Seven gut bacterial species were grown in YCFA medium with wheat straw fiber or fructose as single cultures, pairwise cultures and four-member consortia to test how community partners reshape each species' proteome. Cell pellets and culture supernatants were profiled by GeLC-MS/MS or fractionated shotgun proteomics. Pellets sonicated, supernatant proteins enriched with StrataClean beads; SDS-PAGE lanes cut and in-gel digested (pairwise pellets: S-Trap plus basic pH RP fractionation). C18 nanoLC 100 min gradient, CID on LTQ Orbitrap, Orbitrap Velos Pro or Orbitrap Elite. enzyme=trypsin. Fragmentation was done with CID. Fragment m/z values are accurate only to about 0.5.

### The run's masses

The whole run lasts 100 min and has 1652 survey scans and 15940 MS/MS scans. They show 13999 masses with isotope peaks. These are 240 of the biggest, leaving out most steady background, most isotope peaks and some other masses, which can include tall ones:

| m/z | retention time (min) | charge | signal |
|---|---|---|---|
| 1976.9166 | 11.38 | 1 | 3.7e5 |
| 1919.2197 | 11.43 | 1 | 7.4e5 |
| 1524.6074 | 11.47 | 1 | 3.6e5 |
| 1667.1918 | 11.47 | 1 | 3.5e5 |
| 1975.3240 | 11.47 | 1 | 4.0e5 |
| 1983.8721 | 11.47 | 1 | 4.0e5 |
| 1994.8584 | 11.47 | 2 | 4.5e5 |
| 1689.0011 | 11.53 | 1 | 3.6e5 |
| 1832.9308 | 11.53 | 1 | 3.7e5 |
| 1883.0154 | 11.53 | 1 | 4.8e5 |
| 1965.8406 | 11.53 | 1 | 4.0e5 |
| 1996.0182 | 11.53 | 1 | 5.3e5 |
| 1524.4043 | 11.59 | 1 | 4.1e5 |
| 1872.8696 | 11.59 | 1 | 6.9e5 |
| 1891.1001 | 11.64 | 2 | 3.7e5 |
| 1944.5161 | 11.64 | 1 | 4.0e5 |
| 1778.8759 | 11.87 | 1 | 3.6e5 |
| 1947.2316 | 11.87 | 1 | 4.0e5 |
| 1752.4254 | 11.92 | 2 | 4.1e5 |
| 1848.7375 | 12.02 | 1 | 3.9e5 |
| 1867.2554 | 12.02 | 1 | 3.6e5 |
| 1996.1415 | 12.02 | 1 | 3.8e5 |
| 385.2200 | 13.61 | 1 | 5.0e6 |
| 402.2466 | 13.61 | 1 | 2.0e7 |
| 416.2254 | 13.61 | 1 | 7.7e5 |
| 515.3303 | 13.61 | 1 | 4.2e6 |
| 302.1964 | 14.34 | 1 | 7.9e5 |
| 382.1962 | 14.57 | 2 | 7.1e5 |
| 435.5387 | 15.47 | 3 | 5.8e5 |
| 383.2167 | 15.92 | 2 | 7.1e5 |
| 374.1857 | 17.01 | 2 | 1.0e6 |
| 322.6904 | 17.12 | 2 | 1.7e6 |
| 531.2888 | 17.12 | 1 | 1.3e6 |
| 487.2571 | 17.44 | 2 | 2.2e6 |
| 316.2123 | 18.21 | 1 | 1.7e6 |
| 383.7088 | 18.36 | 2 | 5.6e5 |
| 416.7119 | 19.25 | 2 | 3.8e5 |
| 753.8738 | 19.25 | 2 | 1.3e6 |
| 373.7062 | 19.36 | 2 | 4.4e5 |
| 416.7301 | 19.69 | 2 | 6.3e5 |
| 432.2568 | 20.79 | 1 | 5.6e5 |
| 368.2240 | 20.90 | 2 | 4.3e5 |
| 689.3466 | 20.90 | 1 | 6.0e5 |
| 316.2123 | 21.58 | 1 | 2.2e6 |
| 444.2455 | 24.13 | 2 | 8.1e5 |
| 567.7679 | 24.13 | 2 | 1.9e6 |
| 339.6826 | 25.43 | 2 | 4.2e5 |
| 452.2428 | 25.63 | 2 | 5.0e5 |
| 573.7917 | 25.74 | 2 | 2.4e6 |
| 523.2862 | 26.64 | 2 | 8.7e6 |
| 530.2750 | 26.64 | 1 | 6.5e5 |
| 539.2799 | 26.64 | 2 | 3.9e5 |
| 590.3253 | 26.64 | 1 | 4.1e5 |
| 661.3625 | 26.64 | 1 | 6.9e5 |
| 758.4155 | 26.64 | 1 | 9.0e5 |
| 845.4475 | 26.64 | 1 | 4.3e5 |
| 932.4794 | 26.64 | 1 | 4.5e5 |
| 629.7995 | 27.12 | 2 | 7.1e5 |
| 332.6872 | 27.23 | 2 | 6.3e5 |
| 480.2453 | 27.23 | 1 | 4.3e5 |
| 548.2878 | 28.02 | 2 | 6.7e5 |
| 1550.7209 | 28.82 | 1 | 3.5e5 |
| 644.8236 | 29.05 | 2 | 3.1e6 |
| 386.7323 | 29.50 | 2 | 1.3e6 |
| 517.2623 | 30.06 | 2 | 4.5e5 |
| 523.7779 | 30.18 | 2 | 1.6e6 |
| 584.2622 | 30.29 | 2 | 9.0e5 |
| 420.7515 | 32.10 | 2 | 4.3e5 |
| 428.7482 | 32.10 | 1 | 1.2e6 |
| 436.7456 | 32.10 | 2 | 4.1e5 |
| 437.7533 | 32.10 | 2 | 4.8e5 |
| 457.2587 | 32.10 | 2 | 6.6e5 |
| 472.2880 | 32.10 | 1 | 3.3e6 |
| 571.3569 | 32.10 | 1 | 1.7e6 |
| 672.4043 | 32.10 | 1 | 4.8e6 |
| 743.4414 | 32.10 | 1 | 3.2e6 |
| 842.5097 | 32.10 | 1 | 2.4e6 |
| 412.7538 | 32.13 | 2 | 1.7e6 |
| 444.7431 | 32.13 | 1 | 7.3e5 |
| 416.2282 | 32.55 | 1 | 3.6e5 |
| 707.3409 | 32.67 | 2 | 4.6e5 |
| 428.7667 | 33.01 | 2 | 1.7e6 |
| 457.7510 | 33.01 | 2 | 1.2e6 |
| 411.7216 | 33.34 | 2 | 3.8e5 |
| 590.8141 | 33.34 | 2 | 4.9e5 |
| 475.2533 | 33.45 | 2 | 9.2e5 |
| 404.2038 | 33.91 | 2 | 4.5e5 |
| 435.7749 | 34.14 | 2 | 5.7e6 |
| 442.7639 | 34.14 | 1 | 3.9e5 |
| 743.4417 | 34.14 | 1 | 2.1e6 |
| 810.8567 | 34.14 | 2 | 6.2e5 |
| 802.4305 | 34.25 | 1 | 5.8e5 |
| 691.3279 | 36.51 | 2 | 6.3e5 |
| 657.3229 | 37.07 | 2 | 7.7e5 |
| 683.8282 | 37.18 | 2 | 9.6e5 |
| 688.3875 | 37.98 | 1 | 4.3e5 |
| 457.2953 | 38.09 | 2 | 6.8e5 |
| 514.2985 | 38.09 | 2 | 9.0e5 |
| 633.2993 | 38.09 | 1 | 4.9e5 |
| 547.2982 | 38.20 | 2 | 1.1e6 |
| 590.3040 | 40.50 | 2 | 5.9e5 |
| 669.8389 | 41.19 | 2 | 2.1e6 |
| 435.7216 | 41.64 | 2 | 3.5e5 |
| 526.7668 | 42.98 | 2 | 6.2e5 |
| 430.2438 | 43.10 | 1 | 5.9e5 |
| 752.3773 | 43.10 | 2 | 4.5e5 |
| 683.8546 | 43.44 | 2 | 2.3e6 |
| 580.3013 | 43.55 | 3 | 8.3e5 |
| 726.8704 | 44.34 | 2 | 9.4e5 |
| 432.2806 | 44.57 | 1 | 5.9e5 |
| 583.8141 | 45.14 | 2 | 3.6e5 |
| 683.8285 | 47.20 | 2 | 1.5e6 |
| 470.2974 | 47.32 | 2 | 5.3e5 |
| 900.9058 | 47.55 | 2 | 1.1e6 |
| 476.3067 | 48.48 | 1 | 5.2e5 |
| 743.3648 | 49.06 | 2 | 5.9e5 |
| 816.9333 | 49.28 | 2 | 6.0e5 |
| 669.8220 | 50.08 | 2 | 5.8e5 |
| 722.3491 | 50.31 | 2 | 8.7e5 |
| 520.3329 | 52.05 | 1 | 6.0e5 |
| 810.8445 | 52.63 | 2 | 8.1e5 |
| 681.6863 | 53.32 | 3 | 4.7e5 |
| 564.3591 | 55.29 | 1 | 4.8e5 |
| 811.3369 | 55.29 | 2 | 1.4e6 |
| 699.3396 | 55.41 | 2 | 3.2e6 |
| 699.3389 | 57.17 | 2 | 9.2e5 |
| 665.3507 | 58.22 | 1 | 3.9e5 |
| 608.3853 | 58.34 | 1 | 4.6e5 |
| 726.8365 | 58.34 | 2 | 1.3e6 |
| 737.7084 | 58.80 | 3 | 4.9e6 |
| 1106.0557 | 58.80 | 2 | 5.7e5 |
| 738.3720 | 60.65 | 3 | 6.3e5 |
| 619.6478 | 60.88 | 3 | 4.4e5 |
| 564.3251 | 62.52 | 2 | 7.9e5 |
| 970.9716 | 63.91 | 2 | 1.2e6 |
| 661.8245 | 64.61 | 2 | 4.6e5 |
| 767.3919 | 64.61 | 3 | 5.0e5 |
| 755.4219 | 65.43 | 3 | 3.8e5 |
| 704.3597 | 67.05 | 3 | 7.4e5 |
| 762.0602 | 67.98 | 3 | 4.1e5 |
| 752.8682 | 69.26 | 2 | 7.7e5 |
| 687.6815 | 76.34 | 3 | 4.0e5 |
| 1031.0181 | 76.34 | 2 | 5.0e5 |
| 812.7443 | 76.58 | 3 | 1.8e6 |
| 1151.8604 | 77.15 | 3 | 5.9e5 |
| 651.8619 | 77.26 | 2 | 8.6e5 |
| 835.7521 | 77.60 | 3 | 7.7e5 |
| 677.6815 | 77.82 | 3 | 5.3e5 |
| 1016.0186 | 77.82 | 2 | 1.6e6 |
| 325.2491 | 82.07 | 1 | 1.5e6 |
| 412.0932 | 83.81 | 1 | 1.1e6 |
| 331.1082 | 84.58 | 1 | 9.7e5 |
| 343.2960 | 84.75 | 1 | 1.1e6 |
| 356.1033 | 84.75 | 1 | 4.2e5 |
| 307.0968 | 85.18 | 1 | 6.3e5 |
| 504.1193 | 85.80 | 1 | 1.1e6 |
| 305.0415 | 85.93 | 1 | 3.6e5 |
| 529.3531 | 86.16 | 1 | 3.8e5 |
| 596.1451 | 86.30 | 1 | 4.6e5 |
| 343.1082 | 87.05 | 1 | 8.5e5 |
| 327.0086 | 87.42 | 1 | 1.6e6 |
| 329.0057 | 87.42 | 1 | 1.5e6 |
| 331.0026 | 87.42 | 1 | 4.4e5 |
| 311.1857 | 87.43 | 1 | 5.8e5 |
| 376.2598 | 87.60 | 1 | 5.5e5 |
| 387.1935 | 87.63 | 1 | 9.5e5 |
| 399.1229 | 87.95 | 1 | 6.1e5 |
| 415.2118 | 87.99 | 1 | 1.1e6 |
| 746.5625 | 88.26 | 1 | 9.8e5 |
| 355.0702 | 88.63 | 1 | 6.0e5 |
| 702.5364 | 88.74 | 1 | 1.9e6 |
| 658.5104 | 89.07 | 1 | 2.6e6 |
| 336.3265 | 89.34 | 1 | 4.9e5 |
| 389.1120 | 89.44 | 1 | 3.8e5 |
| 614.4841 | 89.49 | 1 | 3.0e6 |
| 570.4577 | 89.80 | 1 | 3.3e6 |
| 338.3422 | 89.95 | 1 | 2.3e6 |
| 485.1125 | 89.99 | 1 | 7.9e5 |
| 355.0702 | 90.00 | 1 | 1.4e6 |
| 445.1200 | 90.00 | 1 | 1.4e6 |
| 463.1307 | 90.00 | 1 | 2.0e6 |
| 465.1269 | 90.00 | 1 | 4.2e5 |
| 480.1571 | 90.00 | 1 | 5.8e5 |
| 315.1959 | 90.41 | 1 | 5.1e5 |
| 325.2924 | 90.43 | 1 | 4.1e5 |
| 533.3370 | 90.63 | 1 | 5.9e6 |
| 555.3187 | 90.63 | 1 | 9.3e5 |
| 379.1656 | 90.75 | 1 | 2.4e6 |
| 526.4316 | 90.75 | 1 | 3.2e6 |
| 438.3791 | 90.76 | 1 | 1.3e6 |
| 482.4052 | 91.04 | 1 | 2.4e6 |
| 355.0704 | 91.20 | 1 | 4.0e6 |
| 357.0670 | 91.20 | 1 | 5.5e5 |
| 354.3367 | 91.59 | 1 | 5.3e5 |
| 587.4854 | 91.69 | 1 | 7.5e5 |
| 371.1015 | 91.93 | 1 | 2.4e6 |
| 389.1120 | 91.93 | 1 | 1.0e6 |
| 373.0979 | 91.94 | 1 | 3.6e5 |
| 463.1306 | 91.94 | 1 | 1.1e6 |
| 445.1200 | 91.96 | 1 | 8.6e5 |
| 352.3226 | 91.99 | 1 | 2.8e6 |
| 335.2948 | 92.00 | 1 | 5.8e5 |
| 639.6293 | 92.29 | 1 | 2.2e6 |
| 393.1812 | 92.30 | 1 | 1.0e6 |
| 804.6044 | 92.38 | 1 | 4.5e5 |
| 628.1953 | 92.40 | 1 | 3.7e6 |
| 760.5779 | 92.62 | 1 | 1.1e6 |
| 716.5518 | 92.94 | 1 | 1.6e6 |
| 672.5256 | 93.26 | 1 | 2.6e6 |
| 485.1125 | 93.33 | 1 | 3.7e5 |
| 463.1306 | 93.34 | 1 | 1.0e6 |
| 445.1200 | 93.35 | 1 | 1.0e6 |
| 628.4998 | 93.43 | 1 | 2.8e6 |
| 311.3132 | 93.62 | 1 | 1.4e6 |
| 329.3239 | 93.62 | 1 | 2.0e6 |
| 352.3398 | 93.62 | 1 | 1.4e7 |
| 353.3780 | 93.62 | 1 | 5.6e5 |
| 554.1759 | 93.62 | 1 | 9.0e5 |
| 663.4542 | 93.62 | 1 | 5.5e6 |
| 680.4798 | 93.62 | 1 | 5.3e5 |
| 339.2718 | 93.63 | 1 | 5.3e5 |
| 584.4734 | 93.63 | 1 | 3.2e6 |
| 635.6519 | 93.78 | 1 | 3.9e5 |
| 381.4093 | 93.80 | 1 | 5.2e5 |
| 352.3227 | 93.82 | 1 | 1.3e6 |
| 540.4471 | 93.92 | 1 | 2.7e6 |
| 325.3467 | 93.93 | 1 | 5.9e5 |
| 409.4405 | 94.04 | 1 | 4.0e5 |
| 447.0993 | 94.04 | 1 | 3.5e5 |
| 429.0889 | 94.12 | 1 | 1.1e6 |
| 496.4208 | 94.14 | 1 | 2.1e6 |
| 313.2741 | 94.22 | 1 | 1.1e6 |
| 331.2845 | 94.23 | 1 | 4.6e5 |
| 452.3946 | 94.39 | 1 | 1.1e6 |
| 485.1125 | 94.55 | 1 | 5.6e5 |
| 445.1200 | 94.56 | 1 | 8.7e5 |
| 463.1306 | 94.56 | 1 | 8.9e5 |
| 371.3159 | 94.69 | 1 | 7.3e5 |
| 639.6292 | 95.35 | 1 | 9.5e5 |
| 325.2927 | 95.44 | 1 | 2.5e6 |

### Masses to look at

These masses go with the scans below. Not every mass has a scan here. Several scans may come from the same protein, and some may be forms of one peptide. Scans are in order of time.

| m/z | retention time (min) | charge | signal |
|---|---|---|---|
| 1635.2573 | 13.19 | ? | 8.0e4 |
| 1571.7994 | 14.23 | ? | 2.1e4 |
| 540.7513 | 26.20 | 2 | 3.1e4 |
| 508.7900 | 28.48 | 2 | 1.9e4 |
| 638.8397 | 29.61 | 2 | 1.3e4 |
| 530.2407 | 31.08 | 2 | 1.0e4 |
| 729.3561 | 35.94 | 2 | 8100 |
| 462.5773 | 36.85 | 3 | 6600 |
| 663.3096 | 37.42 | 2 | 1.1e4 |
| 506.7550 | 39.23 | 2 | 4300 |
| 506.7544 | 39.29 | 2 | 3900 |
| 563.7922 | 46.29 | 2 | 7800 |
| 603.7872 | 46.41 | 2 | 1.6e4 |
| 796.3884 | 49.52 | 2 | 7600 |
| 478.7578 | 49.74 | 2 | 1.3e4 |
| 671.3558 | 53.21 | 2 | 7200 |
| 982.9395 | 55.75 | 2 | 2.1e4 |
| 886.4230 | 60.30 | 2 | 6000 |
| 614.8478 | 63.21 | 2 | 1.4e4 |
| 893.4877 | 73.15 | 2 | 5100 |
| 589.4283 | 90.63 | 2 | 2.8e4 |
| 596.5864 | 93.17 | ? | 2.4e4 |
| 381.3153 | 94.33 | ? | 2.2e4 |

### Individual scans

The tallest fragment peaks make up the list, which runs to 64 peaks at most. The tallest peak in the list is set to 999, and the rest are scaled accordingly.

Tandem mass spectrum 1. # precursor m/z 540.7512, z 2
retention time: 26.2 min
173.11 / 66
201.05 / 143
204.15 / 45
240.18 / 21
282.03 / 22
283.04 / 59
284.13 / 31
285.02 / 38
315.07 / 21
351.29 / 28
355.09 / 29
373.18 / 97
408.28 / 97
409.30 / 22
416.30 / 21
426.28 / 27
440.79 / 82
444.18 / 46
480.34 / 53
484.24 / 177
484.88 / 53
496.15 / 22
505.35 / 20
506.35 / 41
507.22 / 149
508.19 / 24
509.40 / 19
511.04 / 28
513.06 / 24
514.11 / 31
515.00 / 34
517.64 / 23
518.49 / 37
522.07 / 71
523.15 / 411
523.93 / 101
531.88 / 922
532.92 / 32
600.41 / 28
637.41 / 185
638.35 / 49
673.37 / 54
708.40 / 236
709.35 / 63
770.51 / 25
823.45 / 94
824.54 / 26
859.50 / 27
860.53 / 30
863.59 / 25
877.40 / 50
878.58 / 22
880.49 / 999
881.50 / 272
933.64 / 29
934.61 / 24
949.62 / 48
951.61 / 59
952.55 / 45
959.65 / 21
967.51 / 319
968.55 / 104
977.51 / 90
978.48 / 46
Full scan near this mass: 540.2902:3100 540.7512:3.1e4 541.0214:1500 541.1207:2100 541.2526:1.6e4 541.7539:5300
Fragment matches:
173.11 a2
201.05 b2
204.15 y2
240.18 b3-18
351.29 y3
373.18 b4
408.28 y4
409.30 y4 isotope
416.30 a5
426.28 b5-18
440.79 y9^2+
444.18 b5
484.24 y10^2+
505.35 y5-18
506.35 y5-17
523.15 y5
531.88 precursor-18^2+
637.41 y6
638.35 y6 isotope
673.37 b7
708.40 y7
709.35 y7 isotope
823.45 y8
824.54 y8 isotope
859.50 b9-18
877.40 b9
878.58 b9 isotope
880.49 y9
881.50 y9 isotope
967.51 y10
968.55 y10 isotope
Shortlist:
1. LSGDANDGFGK | firm

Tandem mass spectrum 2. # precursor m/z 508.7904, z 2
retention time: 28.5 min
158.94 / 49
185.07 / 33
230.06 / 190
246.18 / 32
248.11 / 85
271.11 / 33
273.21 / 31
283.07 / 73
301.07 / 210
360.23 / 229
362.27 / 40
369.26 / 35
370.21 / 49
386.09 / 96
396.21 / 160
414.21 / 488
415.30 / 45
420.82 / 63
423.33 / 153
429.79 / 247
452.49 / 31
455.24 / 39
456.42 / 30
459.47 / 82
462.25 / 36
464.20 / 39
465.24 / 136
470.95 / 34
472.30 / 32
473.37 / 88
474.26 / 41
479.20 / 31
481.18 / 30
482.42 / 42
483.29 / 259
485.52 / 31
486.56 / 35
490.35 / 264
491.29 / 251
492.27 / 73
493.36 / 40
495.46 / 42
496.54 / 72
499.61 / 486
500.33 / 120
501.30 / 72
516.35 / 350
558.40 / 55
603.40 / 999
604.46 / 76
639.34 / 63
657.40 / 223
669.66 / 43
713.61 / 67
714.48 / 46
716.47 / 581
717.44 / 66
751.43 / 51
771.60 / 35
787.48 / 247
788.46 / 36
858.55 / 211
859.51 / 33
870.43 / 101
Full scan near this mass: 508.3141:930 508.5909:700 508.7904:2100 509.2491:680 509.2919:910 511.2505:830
Fragment matches:
230.06 b3
246.18 y2
273.21 a4
283.07 b4-18
301.07 b4
360.23 y3
396.21 b5-18
414.21 b5
415.30 b5 isotope
429.79 y9^2+
459.47 y4
465.24 y10^2+
483.29 b6-18
499.61 precursor-18^2+
501.30 b6
516.35 y5
558.40 b7
603.40 y6
604.46 y6 isotope
639.34 b8-18
657.40 b8
716.47 y7
717.44 y7 isotope
787.48 y8
788.46 y8 isotope
858.55 y9
859.51 y9 isotope
870.43 b10
Shortlist:
1. SAAALSGVNVK | firm

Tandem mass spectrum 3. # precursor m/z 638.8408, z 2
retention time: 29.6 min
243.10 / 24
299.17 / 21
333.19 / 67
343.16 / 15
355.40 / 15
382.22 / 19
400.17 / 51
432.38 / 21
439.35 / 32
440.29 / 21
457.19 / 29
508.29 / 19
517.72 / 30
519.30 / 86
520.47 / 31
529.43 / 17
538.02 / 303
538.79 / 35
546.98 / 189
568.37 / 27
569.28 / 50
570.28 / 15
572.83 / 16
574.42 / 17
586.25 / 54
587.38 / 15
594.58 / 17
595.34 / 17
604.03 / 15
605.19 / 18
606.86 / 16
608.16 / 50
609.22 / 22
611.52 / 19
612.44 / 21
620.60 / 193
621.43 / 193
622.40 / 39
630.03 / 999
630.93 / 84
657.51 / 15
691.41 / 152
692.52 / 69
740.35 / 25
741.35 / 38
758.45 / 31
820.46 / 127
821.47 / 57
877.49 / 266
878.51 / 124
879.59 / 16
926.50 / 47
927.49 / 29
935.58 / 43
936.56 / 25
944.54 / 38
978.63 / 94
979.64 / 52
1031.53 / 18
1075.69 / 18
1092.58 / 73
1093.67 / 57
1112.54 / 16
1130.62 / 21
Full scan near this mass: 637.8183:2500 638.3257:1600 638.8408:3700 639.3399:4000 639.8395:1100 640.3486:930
Fragment matches:
299.17 b3
333.19 y3
400.17 b4
432.38 y4
457.19 b5
519.30 y5
520.47 y5 isotope
538.02 y11-18^2+
546.98 y11^2+
568.37 b6-18
569.28 b6-17
570.28 b6-17 isotope
586.25 b6
587.38 b6 isotope
630.03 precursor-18^2+
691.41 y7
692.52 y7 isotope
740.35 b8-18
741.35 b8-17
758.45 b8
820.46 y8
821.47 y8 isotope
877.49 y9
878.51 y9 isotope
926.50 b10-18
944.54 b10
978.63 y10
979.64 y10 isotope
1031.53 b11
1092.58 y11
1093.67 y11 isotope
1130.62 b12
Shortlist:
1. ALNTGEATSVSVK | firm

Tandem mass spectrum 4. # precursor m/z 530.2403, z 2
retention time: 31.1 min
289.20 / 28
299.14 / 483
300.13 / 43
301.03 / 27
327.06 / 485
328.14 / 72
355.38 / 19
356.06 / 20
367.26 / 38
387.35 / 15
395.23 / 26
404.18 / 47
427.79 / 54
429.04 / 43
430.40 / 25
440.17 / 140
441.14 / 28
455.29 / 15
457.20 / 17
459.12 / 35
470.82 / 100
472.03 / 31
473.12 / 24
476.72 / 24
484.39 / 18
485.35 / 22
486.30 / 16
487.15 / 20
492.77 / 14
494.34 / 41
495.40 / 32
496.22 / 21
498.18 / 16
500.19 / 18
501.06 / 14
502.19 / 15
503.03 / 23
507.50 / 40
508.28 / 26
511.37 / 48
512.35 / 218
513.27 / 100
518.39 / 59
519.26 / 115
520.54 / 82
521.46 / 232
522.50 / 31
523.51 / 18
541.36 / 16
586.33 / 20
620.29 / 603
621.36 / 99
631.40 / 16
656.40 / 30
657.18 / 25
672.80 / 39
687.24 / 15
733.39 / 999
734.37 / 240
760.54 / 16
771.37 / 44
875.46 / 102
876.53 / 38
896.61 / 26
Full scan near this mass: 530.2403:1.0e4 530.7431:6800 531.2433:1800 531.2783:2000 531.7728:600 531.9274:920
Fragment matches:
289.20 y2
299.14 a2
327.06 b2
367.26 y6^2+
404.18 y3
440.17 b3
441.14 b3 isotope
519.26 y4
521.46 precursor-18^2+
620.29 y5
621.36 y5 isotope
656.40 b5
733.39 y6
734.37 y6 isotope
771.37 b6
Shortlist:
1. YYITDDNR | firm

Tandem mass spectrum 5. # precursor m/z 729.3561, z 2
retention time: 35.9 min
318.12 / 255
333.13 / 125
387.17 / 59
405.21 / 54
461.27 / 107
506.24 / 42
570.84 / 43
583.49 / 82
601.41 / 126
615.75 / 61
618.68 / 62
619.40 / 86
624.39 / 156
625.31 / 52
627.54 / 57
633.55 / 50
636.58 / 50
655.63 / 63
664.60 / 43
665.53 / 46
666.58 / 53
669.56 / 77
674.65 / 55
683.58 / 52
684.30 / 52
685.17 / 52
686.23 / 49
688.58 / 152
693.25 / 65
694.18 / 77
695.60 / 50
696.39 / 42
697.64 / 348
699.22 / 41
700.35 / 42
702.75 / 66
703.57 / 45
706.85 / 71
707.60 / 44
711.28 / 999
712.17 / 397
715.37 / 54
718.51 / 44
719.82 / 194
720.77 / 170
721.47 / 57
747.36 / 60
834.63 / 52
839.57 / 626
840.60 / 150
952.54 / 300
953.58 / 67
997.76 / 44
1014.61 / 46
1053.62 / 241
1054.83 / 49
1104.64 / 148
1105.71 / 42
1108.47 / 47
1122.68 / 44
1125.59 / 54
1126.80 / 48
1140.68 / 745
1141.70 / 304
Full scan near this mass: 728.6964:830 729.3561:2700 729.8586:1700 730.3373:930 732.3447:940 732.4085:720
Fragment matches:
318.12 b3
333.13 y3
387.17 b4-18
405.21 b4
461.27 y4
506.24 b5
570.84 y10^2+
601.41 b6-18
619.40 b6
624.39 y5
625.31 y5 isotope
711.28 y6
712.17 y6 isotope
747.36 b7
839.57 y7
840.60 y7 isotope
952.54 y8
953.58 y8 isotope
1053.62 y9
1108.47 b10-17
1122.68 y10-18
1125.59 b10
1140.68 y10
1141.70 y10 isotope
Shortlist:
1. M(ox)GISTLQSYQSAR | firm

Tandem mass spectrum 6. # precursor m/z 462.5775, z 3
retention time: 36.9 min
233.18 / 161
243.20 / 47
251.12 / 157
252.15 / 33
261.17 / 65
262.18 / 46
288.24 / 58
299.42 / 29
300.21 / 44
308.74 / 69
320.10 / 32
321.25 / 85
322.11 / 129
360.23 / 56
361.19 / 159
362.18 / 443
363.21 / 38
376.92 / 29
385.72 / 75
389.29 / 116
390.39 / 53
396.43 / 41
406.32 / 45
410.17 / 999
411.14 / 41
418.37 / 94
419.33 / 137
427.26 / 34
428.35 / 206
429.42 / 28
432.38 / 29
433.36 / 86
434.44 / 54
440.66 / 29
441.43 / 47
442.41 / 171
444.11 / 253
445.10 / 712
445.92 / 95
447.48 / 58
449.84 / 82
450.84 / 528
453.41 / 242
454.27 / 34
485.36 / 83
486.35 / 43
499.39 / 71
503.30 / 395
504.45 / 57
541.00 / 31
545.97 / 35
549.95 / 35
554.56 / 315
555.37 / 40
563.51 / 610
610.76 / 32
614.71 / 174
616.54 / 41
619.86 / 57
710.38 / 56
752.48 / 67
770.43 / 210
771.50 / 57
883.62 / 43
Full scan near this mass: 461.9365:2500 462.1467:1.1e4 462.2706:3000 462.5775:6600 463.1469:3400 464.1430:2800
Fragment matches:
233.18 a2
261.17 b2
288.24 y2
321.25 b6^2+
385.72 b7^2+
389.29 y3
433.36 b8-18^2+
442.41 b8^2+
485.36 y4-18
499.39 b9^2+
503.30 y4
504.45 y4 isotope
549.95 b10^2+
554.56 y10-18^2+
563.51 y10^2+
616.54 y5
619.86 y11^2+
770.43 b7
771.50 b7 isotope
Shortlist:
1. FIAHN(deam)GEINTIR | good

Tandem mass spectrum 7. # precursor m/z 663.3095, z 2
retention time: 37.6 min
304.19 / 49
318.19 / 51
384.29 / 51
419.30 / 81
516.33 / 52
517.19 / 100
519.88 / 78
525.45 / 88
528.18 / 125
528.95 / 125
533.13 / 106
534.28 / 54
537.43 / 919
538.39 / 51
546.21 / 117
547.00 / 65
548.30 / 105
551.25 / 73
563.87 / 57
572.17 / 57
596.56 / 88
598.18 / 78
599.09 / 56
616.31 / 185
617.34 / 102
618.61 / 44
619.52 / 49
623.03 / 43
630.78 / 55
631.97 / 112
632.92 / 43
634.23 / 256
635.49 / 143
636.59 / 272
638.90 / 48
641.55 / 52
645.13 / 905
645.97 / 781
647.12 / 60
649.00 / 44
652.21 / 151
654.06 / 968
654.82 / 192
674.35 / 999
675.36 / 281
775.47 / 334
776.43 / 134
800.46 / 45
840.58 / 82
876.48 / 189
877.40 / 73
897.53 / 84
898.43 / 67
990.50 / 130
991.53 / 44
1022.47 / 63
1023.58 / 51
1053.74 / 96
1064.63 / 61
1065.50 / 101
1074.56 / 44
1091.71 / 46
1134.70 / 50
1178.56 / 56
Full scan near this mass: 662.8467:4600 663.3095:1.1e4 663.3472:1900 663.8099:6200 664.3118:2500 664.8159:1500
Fragment matches:
304.19 y2
318.19 b3-18
537.43 y9-18^2+
546.21 y9^2+
551.25 b5
634.23 b6-18
652.21 b6
654.06 precursor-18^2+
674.35 y5
675.36 y5 isotope
775.47 y6
776.43 y6 isotope
876.48 y7
877.40 y7 isotope
990.50 y8
991.53 y8 isotope
1022.47 b9
1023.58 b9 isotope
1074.56 y9-17
1178.56 y10
Shortlist:
1. FSTNTTPSWER | firm

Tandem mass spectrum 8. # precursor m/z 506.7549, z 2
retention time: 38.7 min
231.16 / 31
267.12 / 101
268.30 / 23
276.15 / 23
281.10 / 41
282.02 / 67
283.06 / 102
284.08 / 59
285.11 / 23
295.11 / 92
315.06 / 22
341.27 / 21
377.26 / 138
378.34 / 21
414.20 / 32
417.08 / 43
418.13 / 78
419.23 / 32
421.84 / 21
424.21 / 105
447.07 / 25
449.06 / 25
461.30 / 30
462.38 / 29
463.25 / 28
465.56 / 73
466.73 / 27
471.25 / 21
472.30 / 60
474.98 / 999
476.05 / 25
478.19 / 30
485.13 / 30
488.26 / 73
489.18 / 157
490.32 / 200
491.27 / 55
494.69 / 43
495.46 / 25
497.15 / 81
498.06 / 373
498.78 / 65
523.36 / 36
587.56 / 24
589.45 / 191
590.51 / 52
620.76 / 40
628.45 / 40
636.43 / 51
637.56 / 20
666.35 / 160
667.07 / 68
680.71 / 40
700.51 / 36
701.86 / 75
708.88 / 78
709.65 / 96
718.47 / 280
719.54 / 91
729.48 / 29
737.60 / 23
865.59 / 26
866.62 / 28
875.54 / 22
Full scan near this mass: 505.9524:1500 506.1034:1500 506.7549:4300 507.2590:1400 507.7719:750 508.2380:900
Fragment matches:
267.12 a2
276.15 y2
295.11 b2
377.26 y3
378.34 y3 isotope
424.21 b3
472.30 y4-18
490.32 y4
491.27 y4 isotope
498.06 precursor-18^2+
523.36 b4
589.45 y5
590.51 y5 isotope
636.43 b5
637.56 b5 isotope
700.51 y6-18
718.47 y6
719.54 y6 isotope
865.59 y7
Shortlist:
1. M(ox)FEVITEK | firm

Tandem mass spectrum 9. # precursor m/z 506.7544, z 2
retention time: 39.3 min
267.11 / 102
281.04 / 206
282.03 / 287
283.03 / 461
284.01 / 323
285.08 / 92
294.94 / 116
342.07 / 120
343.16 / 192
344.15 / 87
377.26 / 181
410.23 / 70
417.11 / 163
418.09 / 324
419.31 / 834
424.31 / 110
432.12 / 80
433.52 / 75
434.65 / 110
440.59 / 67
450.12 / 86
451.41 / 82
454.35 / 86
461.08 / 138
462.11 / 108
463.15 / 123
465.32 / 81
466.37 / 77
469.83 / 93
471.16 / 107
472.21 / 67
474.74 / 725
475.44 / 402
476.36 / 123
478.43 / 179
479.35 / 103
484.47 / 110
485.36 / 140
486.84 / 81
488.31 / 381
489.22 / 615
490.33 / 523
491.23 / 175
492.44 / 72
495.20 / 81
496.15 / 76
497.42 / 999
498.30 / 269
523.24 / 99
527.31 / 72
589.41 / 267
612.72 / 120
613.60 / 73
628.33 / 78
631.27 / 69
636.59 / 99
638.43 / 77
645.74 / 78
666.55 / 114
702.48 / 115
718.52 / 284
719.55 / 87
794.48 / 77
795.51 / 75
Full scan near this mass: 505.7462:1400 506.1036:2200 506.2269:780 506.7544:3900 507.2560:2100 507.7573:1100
Same precursor as scan 8. Shared peaks include that scan's b3, b4, y3, y4, y5 and y6.
Fragment matches:
267.11 a2
377.26 y3
424.31 b3
433.52 y7^2+
490.33 y4
491.23 y4 isotope
497.42 precursor-18^2+
523.24 b4
589.41 y5
718.52 y6
719.55 y6 isotope
Shortlist:
1. M(ox)FEVITEK | good

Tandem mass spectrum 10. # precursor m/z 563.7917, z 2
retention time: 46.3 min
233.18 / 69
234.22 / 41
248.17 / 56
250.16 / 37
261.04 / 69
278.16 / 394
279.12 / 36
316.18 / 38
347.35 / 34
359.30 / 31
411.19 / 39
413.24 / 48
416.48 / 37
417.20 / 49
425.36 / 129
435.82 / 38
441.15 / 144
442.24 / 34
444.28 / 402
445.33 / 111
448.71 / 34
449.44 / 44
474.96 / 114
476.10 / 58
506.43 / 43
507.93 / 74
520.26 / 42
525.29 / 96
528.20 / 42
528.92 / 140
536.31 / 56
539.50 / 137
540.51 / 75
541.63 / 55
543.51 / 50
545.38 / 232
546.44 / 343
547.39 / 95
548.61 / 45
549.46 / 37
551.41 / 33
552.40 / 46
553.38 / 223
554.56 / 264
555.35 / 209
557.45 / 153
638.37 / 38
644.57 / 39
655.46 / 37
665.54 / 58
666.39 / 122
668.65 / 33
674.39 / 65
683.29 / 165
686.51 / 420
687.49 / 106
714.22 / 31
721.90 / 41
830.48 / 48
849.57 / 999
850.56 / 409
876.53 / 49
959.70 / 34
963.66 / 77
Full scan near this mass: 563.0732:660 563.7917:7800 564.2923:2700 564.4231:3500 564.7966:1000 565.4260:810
Fragment matches:
234.22 y2
250.16 a2
278.16 b2
347.35 y3
413.24 a3
425.36 y7^2+
441.15 b3
442.24 b3 isotope
444.28 y4
445.33 y4 isotope
539.50 y5-18
557.45 y5
666.39 b5-17
683.29 b5
686.51 y6
687.49 y6 isotope
849.57 y7
850.56 y7 isotope
876.53 b7-17
963.66 y8
Shortlist:
1. YNYELPISK | firm

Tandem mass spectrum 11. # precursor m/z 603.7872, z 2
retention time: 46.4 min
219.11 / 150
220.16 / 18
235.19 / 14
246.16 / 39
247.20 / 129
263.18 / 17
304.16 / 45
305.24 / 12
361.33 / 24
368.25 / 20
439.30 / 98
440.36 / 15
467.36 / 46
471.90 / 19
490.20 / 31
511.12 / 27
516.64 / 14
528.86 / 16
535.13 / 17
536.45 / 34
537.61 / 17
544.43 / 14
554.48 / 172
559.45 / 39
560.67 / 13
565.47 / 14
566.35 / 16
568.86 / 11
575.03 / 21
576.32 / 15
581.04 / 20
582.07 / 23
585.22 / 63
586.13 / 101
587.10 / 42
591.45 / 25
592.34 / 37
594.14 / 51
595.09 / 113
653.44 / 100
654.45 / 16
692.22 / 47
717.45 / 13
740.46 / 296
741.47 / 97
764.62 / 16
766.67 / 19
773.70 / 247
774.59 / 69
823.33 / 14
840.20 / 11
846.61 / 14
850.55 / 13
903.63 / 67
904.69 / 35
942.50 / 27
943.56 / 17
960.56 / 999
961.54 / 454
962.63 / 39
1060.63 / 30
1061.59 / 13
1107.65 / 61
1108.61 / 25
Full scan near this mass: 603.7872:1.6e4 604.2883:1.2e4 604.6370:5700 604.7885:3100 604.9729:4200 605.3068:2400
Fragment matches:
246.16 y2
247.20 b2
304.16 b3
361.33 y3
439.30 a4
467.36 b4
536.45 b5-18
554.48 b5 or y9^2+
595.09 precursor-18^2+
653.44 y5
654.45 y5 isotope
717.45 b6
740.46 y6
741.47 y6 isotope
903.63 y7
904.69 y7 isotope
942.50 y8-18
960.56 y8
1060.63 b9
1061.59 b9 isotope
1107.65 y9
1108.61 y9 isotope
Shortlist:
1. VFGYSYEDVK | firm

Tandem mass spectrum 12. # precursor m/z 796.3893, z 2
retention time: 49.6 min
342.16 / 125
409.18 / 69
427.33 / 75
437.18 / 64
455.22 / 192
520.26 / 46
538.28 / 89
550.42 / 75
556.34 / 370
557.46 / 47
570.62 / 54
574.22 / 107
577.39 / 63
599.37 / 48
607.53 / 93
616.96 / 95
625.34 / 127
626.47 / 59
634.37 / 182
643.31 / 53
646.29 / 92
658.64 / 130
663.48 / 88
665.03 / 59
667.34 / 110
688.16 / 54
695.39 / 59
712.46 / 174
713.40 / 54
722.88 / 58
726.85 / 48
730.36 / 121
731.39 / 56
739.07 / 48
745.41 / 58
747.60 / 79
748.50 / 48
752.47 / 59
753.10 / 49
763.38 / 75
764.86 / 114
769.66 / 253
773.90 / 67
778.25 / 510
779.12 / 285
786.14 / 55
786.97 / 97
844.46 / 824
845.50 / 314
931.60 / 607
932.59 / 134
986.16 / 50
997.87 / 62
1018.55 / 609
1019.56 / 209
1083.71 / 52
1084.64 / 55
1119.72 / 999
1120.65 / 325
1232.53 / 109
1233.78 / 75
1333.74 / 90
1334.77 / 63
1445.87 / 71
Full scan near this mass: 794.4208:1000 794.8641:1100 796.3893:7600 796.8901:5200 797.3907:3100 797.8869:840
Fragment matches:
342.16 b3-18
455.22 b4-18
556.34 b5-18
557.46 b5-18 isotope
574.22 b5
577.39 y5
616.96 y12^2+
634.37 y6
643.31 b6-18
658.64 y13-18^2+
667.34 y13^2+
730.36 b7-18 or y7-17
747.60 y7
844.46 y8
931.60 y9
932.59 y9 isotope
1018.55 y10
1019.56 y10 isotope
1084.64 b11-18
1119.72 y11
1120.65 y11 isotope
1232.53 y12
1333.74 y13
1334.77 y13 isotope
Shortlist:
1. EETITSSPLGSDLDK | firm

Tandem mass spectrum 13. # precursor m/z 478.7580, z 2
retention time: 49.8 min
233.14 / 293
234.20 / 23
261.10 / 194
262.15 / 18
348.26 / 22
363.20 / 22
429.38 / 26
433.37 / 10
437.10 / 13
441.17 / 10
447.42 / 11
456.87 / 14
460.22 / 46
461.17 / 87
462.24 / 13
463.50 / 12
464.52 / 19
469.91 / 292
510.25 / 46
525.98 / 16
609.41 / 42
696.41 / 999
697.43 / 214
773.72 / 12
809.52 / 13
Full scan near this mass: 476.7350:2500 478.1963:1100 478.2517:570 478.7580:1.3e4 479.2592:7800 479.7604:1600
Fragment matches:
233.14 a2
261.10 b2
348.26 b3
363.20 y3
429.38 b4-18
469.91 precursor-18^2+
510.25 y4
609.41 y5
696.41 y6
697.43 y6 isotope
Shortlist:
1. FISVFSEK | firm

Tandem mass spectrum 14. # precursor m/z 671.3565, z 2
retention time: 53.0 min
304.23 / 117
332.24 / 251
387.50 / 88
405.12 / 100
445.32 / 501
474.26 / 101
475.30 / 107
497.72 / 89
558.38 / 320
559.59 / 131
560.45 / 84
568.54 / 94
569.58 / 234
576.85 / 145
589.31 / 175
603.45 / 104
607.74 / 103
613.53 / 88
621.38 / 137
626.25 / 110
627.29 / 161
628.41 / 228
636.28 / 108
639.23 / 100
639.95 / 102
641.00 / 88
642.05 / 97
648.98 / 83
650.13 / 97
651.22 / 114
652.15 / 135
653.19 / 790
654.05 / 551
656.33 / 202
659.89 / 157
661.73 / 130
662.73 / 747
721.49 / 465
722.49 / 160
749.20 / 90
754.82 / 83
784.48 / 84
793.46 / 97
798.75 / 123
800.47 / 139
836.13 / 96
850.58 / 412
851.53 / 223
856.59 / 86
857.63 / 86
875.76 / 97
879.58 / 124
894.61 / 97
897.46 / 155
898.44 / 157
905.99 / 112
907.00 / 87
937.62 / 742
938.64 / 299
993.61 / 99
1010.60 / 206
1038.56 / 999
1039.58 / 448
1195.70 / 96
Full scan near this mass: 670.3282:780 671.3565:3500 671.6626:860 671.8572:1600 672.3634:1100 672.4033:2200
Fragment matches:
304.23 b3
332.24 y3
405.12 b4
445.32 y4
474.26 b5-18
558.38 y5
569.58 y10^2+
621.38 b6
662.73 precursor-18^2+
721.49 y6
722.49 y6 isotope
784.48 b7
850.58 y7
851.53 y7 isotope
897.46 b8
937.62 y8
938.64 y8 isotope
1010.60 b9
1038.56 y9
1039.58 y9 isotope
1195.70 b11
Shortlist:
1. FGVTSEYLINAK | firm

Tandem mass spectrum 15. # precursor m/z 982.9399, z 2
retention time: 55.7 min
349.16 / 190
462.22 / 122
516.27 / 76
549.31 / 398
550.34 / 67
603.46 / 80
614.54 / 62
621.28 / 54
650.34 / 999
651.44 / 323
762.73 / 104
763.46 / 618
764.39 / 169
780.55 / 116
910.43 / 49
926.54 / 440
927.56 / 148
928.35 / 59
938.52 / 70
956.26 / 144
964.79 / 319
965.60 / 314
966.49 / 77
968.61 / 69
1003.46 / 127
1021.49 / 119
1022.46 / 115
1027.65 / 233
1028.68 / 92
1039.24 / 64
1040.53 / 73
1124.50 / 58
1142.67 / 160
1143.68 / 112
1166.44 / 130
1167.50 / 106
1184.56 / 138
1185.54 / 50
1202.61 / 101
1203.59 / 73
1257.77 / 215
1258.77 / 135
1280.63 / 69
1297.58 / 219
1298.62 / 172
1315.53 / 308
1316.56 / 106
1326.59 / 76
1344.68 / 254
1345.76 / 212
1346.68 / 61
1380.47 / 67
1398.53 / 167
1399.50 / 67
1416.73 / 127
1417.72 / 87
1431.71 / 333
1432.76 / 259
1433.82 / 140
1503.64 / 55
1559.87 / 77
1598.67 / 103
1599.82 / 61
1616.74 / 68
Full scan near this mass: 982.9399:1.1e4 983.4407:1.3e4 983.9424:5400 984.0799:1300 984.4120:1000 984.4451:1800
Fragment matches:
349.16 y3
462.22 y4
516.27 b4-18
549.31 y5
550.34 y5 isotope
621.28 b5
650.34 y6
651.44 y6 isotope
763.46 y7
764.39 y7 isotope
780.55 y14^2+
910.43 a8
926.54 y8
927.56 y8 isotope
938.52 b8
1021.49 b9-18
1027.65 y9
1028.68 y9 isotope
1124.50 y10-18
1142.67 y10
1143.68 y10 isotope
1184.56 b10-18
1202.61 b10
1203.59 b10 isotope
1257.77 y11
1258.77 y11 isotope
1297.58 b11-18
1298.62 b11-18 isotope
1315.53 b11
1316.56 b11 isotope
1326.59 y12-18
1344.68 y12
1345.76 y12 isotope
1398.53 b12-18
1399.50 b12-18 isotope
1416.73 b12
1417.72 b12 isotope
1431.71 y13
1432.76 y13 isotope
1503.64 b13
1559.87 y14
1598.67 b14-18
1616.74 b14
Shortlist:
1. EFEQSSDDTYITSLSSR | firm

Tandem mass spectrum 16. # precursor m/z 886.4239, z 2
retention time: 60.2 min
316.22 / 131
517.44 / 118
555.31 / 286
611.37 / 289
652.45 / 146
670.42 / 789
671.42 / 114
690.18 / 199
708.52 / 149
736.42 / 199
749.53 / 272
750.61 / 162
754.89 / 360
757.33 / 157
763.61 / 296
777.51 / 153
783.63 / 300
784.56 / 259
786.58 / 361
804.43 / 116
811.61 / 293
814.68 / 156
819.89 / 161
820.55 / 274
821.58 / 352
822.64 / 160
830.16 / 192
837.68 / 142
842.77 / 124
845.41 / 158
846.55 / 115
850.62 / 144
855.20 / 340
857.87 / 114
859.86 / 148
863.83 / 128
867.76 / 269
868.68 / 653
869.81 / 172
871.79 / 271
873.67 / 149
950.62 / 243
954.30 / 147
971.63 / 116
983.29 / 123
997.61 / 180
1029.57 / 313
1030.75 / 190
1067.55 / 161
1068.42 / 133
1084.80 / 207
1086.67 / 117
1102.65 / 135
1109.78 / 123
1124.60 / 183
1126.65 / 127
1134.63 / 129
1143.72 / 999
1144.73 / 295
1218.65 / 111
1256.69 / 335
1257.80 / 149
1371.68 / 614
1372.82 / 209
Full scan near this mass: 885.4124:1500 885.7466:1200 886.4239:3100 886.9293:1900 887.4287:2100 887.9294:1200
Fragment matches:
555.31 y5
611.37 b6-18
670.42 y6
671.42 y6 isotope
783.63 y7
786.58 y14^2+
1029.57 y9
1030.75 y9 isotope
1102.65 b10
1143.72 y10
1144.73 y10 isotope
1256.69 y11
1257.80 y11 isotope
1371.68 y12
1372.82 y12 isotope
Shortlist:
1. AETVDLNM(ox)VIDSSYAK | firm

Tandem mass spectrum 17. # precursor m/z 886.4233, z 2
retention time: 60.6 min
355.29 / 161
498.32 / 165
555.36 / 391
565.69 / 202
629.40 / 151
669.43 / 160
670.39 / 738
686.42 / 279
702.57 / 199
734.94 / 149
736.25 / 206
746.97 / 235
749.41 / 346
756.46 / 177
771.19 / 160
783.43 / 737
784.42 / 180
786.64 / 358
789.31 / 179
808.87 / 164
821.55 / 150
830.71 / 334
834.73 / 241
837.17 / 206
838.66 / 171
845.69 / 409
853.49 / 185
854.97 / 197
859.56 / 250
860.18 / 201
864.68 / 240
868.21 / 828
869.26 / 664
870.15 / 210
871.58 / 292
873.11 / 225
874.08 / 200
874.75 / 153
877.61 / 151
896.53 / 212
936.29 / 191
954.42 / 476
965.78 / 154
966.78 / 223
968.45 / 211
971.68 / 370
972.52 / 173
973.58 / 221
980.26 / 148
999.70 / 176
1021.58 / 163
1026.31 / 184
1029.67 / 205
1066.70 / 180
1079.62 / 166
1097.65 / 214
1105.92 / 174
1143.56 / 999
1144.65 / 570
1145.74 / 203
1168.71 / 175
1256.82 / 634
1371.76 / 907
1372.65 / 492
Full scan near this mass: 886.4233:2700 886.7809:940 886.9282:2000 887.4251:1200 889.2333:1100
The same precursor as scan 16 and at about the same time. The peaks in common include scan 16's y5, y6, y7, y9, y10, y11, y12 and y14^2+.
Fragment matches:
498.32 b5-18
555.36 y5
629.40 b6
670.39 y6
686.42 y12^2+
783.43 y7
784.42 y7 isotope
786.64 y14^2+
877.61 precursor-18^2+
1029.67 y9
1143.56 y10
1144.65 y10 isotope
1256.82 y11
1371.76 y12
1372.65 y12 isotope
Shortlist:
1. AETVDLNM(ox)VIDSSYAK | firm

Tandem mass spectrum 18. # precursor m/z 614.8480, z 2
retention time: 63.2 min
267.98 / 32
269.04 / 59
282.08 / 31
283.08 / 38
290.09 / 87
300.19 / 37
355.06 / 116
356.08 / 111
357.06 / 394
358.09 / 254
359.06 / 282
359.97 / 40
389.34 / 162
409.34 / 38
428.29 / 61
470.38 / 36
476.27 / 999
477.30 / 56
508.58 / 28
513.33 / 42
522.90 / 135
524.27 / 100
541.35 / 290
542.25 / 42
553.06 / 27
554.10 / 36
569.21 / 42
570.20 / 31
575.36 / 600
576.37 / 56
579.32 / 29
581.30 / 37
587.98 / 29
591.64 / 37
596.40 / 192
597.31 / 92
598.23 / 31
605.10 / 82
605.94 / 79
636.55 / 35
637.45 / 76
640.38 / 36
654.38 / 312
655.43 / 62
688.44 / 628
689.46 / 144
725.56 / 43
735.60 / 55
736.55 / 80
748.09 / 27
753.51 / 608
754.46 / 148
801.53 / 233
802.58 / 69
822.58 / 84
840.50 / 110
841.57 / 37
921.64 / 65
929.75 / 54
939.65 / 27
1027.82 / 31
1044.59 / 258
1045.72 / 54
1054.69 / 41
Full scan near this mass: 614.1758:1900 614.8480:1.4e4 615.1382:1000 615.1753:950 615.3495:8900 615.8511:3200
Fragment matches:
290.09 y2
300.19 b3
389.34 y3
428.29 b4
476.27 y4
477.30 y4 isotope
513.33 a5
522.90 y9^2+
524.27 b5-17
541.35 b5
542.25 b5 isotope
575.36 y5
576.37 y5 isotope
637.45 b6-17
654.38 b6
655.43 b6 isotope
688.44 y6
689.46 y6 isotope
736.55 b7-17
753.51 b7
754.46 b7 isotope
801.53 y7
802.58 y7 isotope
822.58 b8-18
840.50 b8
841.57 b8 isotope
921.64 b9-18
939.65 b9
1044.59 y9
1045.72 y9 isotope
1054.69 b10
Shortlist:
1. ALDQLLVSVDR | firm

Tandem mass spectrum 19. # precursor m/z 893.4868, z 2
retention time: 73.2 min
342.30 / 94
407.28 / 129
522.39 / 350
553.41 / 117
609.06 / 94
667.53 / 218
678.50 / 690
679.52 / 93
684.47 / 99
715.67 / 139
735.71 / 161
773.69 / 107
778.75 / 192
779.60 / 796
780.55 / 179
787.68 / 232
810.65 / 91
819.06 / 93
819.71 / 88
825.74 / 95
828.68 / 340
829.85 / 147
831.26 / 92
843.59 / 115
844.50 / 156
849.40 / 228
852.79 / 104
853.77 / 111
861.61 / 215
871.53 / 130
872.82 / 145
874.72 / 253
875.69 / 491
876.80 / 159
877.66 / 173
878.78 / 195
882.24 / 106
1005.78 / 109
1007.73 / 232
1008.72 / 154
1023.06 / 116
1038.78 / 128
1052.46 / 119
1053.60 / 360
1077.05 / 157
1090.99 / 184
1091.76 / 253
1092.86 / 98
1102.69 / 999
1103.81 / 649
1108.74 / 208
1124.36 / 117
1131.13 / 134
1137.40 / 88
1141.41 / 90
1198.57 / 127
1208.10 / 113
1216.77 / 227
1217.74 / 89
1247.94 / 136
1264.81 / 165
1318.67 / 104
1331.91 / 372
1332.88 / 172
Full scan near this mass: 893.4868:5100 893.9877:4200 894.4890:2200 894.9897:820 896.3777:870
Fragment matches:
342.30 b3
407.28 y3
522.39 y4
609.06 y11^2+
667.53 b6-17
678.50 y6
679.52 y6 isotope
684.47 b6
779.60 y7
780.55 y7 isotope
787.68 y14^2+
877.66 b8-17
1005.78 y9
1007.73 b9
1008.72 b9 isotope
1091.76 b10-17
1092.86 b10-17 isotope
1102.69 y10
1103.81 y10 isotope
1108.74 b10
1216.77 y11
1217.74 y11 isotope
1264.81 b12
1331.91 y12
1332.88 y12 isotope
Shortlist:
1. VLEIDNPILTGVDIM(ox)K | firm

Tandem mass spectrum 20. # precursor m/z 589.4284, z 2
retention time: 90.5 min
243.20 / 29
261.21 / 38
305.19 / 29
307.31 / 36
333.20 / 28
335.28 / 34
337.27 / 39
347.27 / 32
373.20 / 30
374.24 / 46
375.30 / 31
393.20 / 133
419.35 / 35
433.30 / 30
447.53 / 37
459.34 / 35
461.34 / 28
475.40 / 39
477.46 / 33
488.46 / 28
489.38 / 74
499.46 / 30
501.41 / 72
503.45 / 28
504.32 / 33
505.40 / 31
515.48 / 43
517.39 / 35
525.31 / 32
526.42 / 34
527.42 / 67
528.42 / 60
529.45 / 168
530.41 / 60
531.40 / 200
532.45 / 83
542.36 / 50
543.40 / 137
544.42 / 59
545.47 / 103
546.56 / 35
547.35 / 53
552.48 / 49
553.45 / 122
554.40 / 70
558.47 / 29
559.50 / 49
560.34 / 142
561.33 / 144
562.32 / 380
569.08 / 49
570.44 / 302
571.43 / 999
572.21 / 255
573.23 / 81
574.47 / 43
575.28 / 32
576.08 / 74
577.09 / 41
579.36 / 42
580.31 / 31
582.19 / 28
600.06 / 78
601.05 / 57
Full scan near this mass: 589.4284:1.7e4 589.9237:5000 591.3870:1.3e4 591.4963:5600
Fragment matches: nothing assigned
Shortlist: unknown

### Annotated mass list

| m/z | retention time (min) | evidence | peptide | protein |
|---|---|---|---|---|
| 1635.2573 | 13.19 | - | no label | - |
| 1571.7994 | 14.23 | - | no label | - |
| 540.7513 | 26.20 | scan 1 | LSGDANDGFGK | Glutamate synthase (Ferredoxin) (A0A1M6FDK2) |
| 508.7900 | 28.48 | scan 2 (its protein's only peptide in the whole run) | SAAALSGVNVK | Xylose transport system permease protein XylH (A0A1M5WP62) (rests on one peptide) |
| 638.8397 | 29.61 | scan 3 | ALNTGEATSVSVK | Glutamate synthase (Ferredoxin) (A0A1M6FDK2) |
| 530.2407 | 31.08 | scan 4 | YYITDDNR | Glutamate synthase (Ferredoxin) (A0A1M6FDK2) |
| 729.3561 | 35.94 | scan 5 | M(ox)GISTLQSYQSAR | Glutamate synthase (Ferredoxin) (A0A1M6FDK2) |
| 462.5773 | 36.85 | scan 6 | FIAHN(deam)GEINTIR | Glutamate synthase (Ferredoxin) (A0A1M6FDK2) |
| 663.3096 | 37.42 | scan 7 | FSTNTTPSWER | Glutamate synthase (Ferredoxin) (A0A1M6FDK2) |
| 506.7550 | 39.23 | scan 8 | M(ox)FEVITEK | Glutamate synthase (Ferredoxin) (A0A1M6FDK2) |
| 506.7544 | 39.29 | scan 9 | M(ox)FEVITEK | Glutamate synthase (Ferredoxin) (A0A1M6FDK2) |
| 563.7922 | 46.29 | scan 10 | YNYELPISK | O-Antigen ligase (A0A1M5XV14) |
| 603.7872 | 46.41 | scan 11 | VFGYSYEDVK | Glutamate synthase (Ferredoxin) (A0A1M6FDK2) |
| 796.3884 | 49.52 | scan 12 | EETITSSPLGSDLDK | Glutamate synthase (Ferredoxin) (A0A1M6FDK2) |
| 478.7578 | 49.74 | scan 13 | FISVFSEK | O-Antigen ligase (A0A1M5XV14) |
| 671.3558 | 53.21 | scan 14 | FGVTSEYLINAK | Glutamate synthase (Ferredoxin) (A0A1M6FDK2) |
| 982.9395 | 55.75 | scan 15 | EFEQSSDDTYITSLSSR | Glutamate synthase (Ferredoxin) (A0A1M6FDK2) |
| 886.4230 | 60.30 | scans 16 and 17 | AETVDLNM(ox)VIDSSYAK | Glutamate synthase (Ferredoxin) (A0A1M6FDK2) |
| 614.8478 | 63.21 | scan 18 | ALDQLLVSVDR | Glutamate synthase (Ferredoxin) (A0A1M6FDK2) |
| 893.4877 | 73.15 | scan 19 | VLEIDNPILTGVDIM(ox)K | Glutamate synthase (Ferredoxin) (A0A1M6FDK2) |
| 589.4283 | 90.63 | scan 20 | no label | - |
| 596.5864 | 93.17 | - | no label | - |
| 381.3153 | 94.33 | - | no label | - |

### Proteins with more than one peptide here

- Scans 1, 3, 4, 5, 6, 7, 8, 9, 11, 12, 14, 15, 16, 17, 18 and 19: 14 peptides of Glutamate synthase (Ferredoxin) (SAMN02745229_03895, A0A1M6FDK2, Butyrivibrio fibrisolvens). These scans cover residues 116-123, 179-195, 231-241, 247-258, 268-282, 375-382, 471-480, 560-575, 602-612, 727-739, 932-943, 1196-1211, 1243-1255 and 1308-1318 of its 1515 residues.
- Scans 10 and 13: 2 peptides of O-Antigen ligase (SAMN02745229_01343, A0A1M5XV14, Butyrivibrio fibrisolvens). These scans cover residues 172-180 and 654-661 of its 870 residues.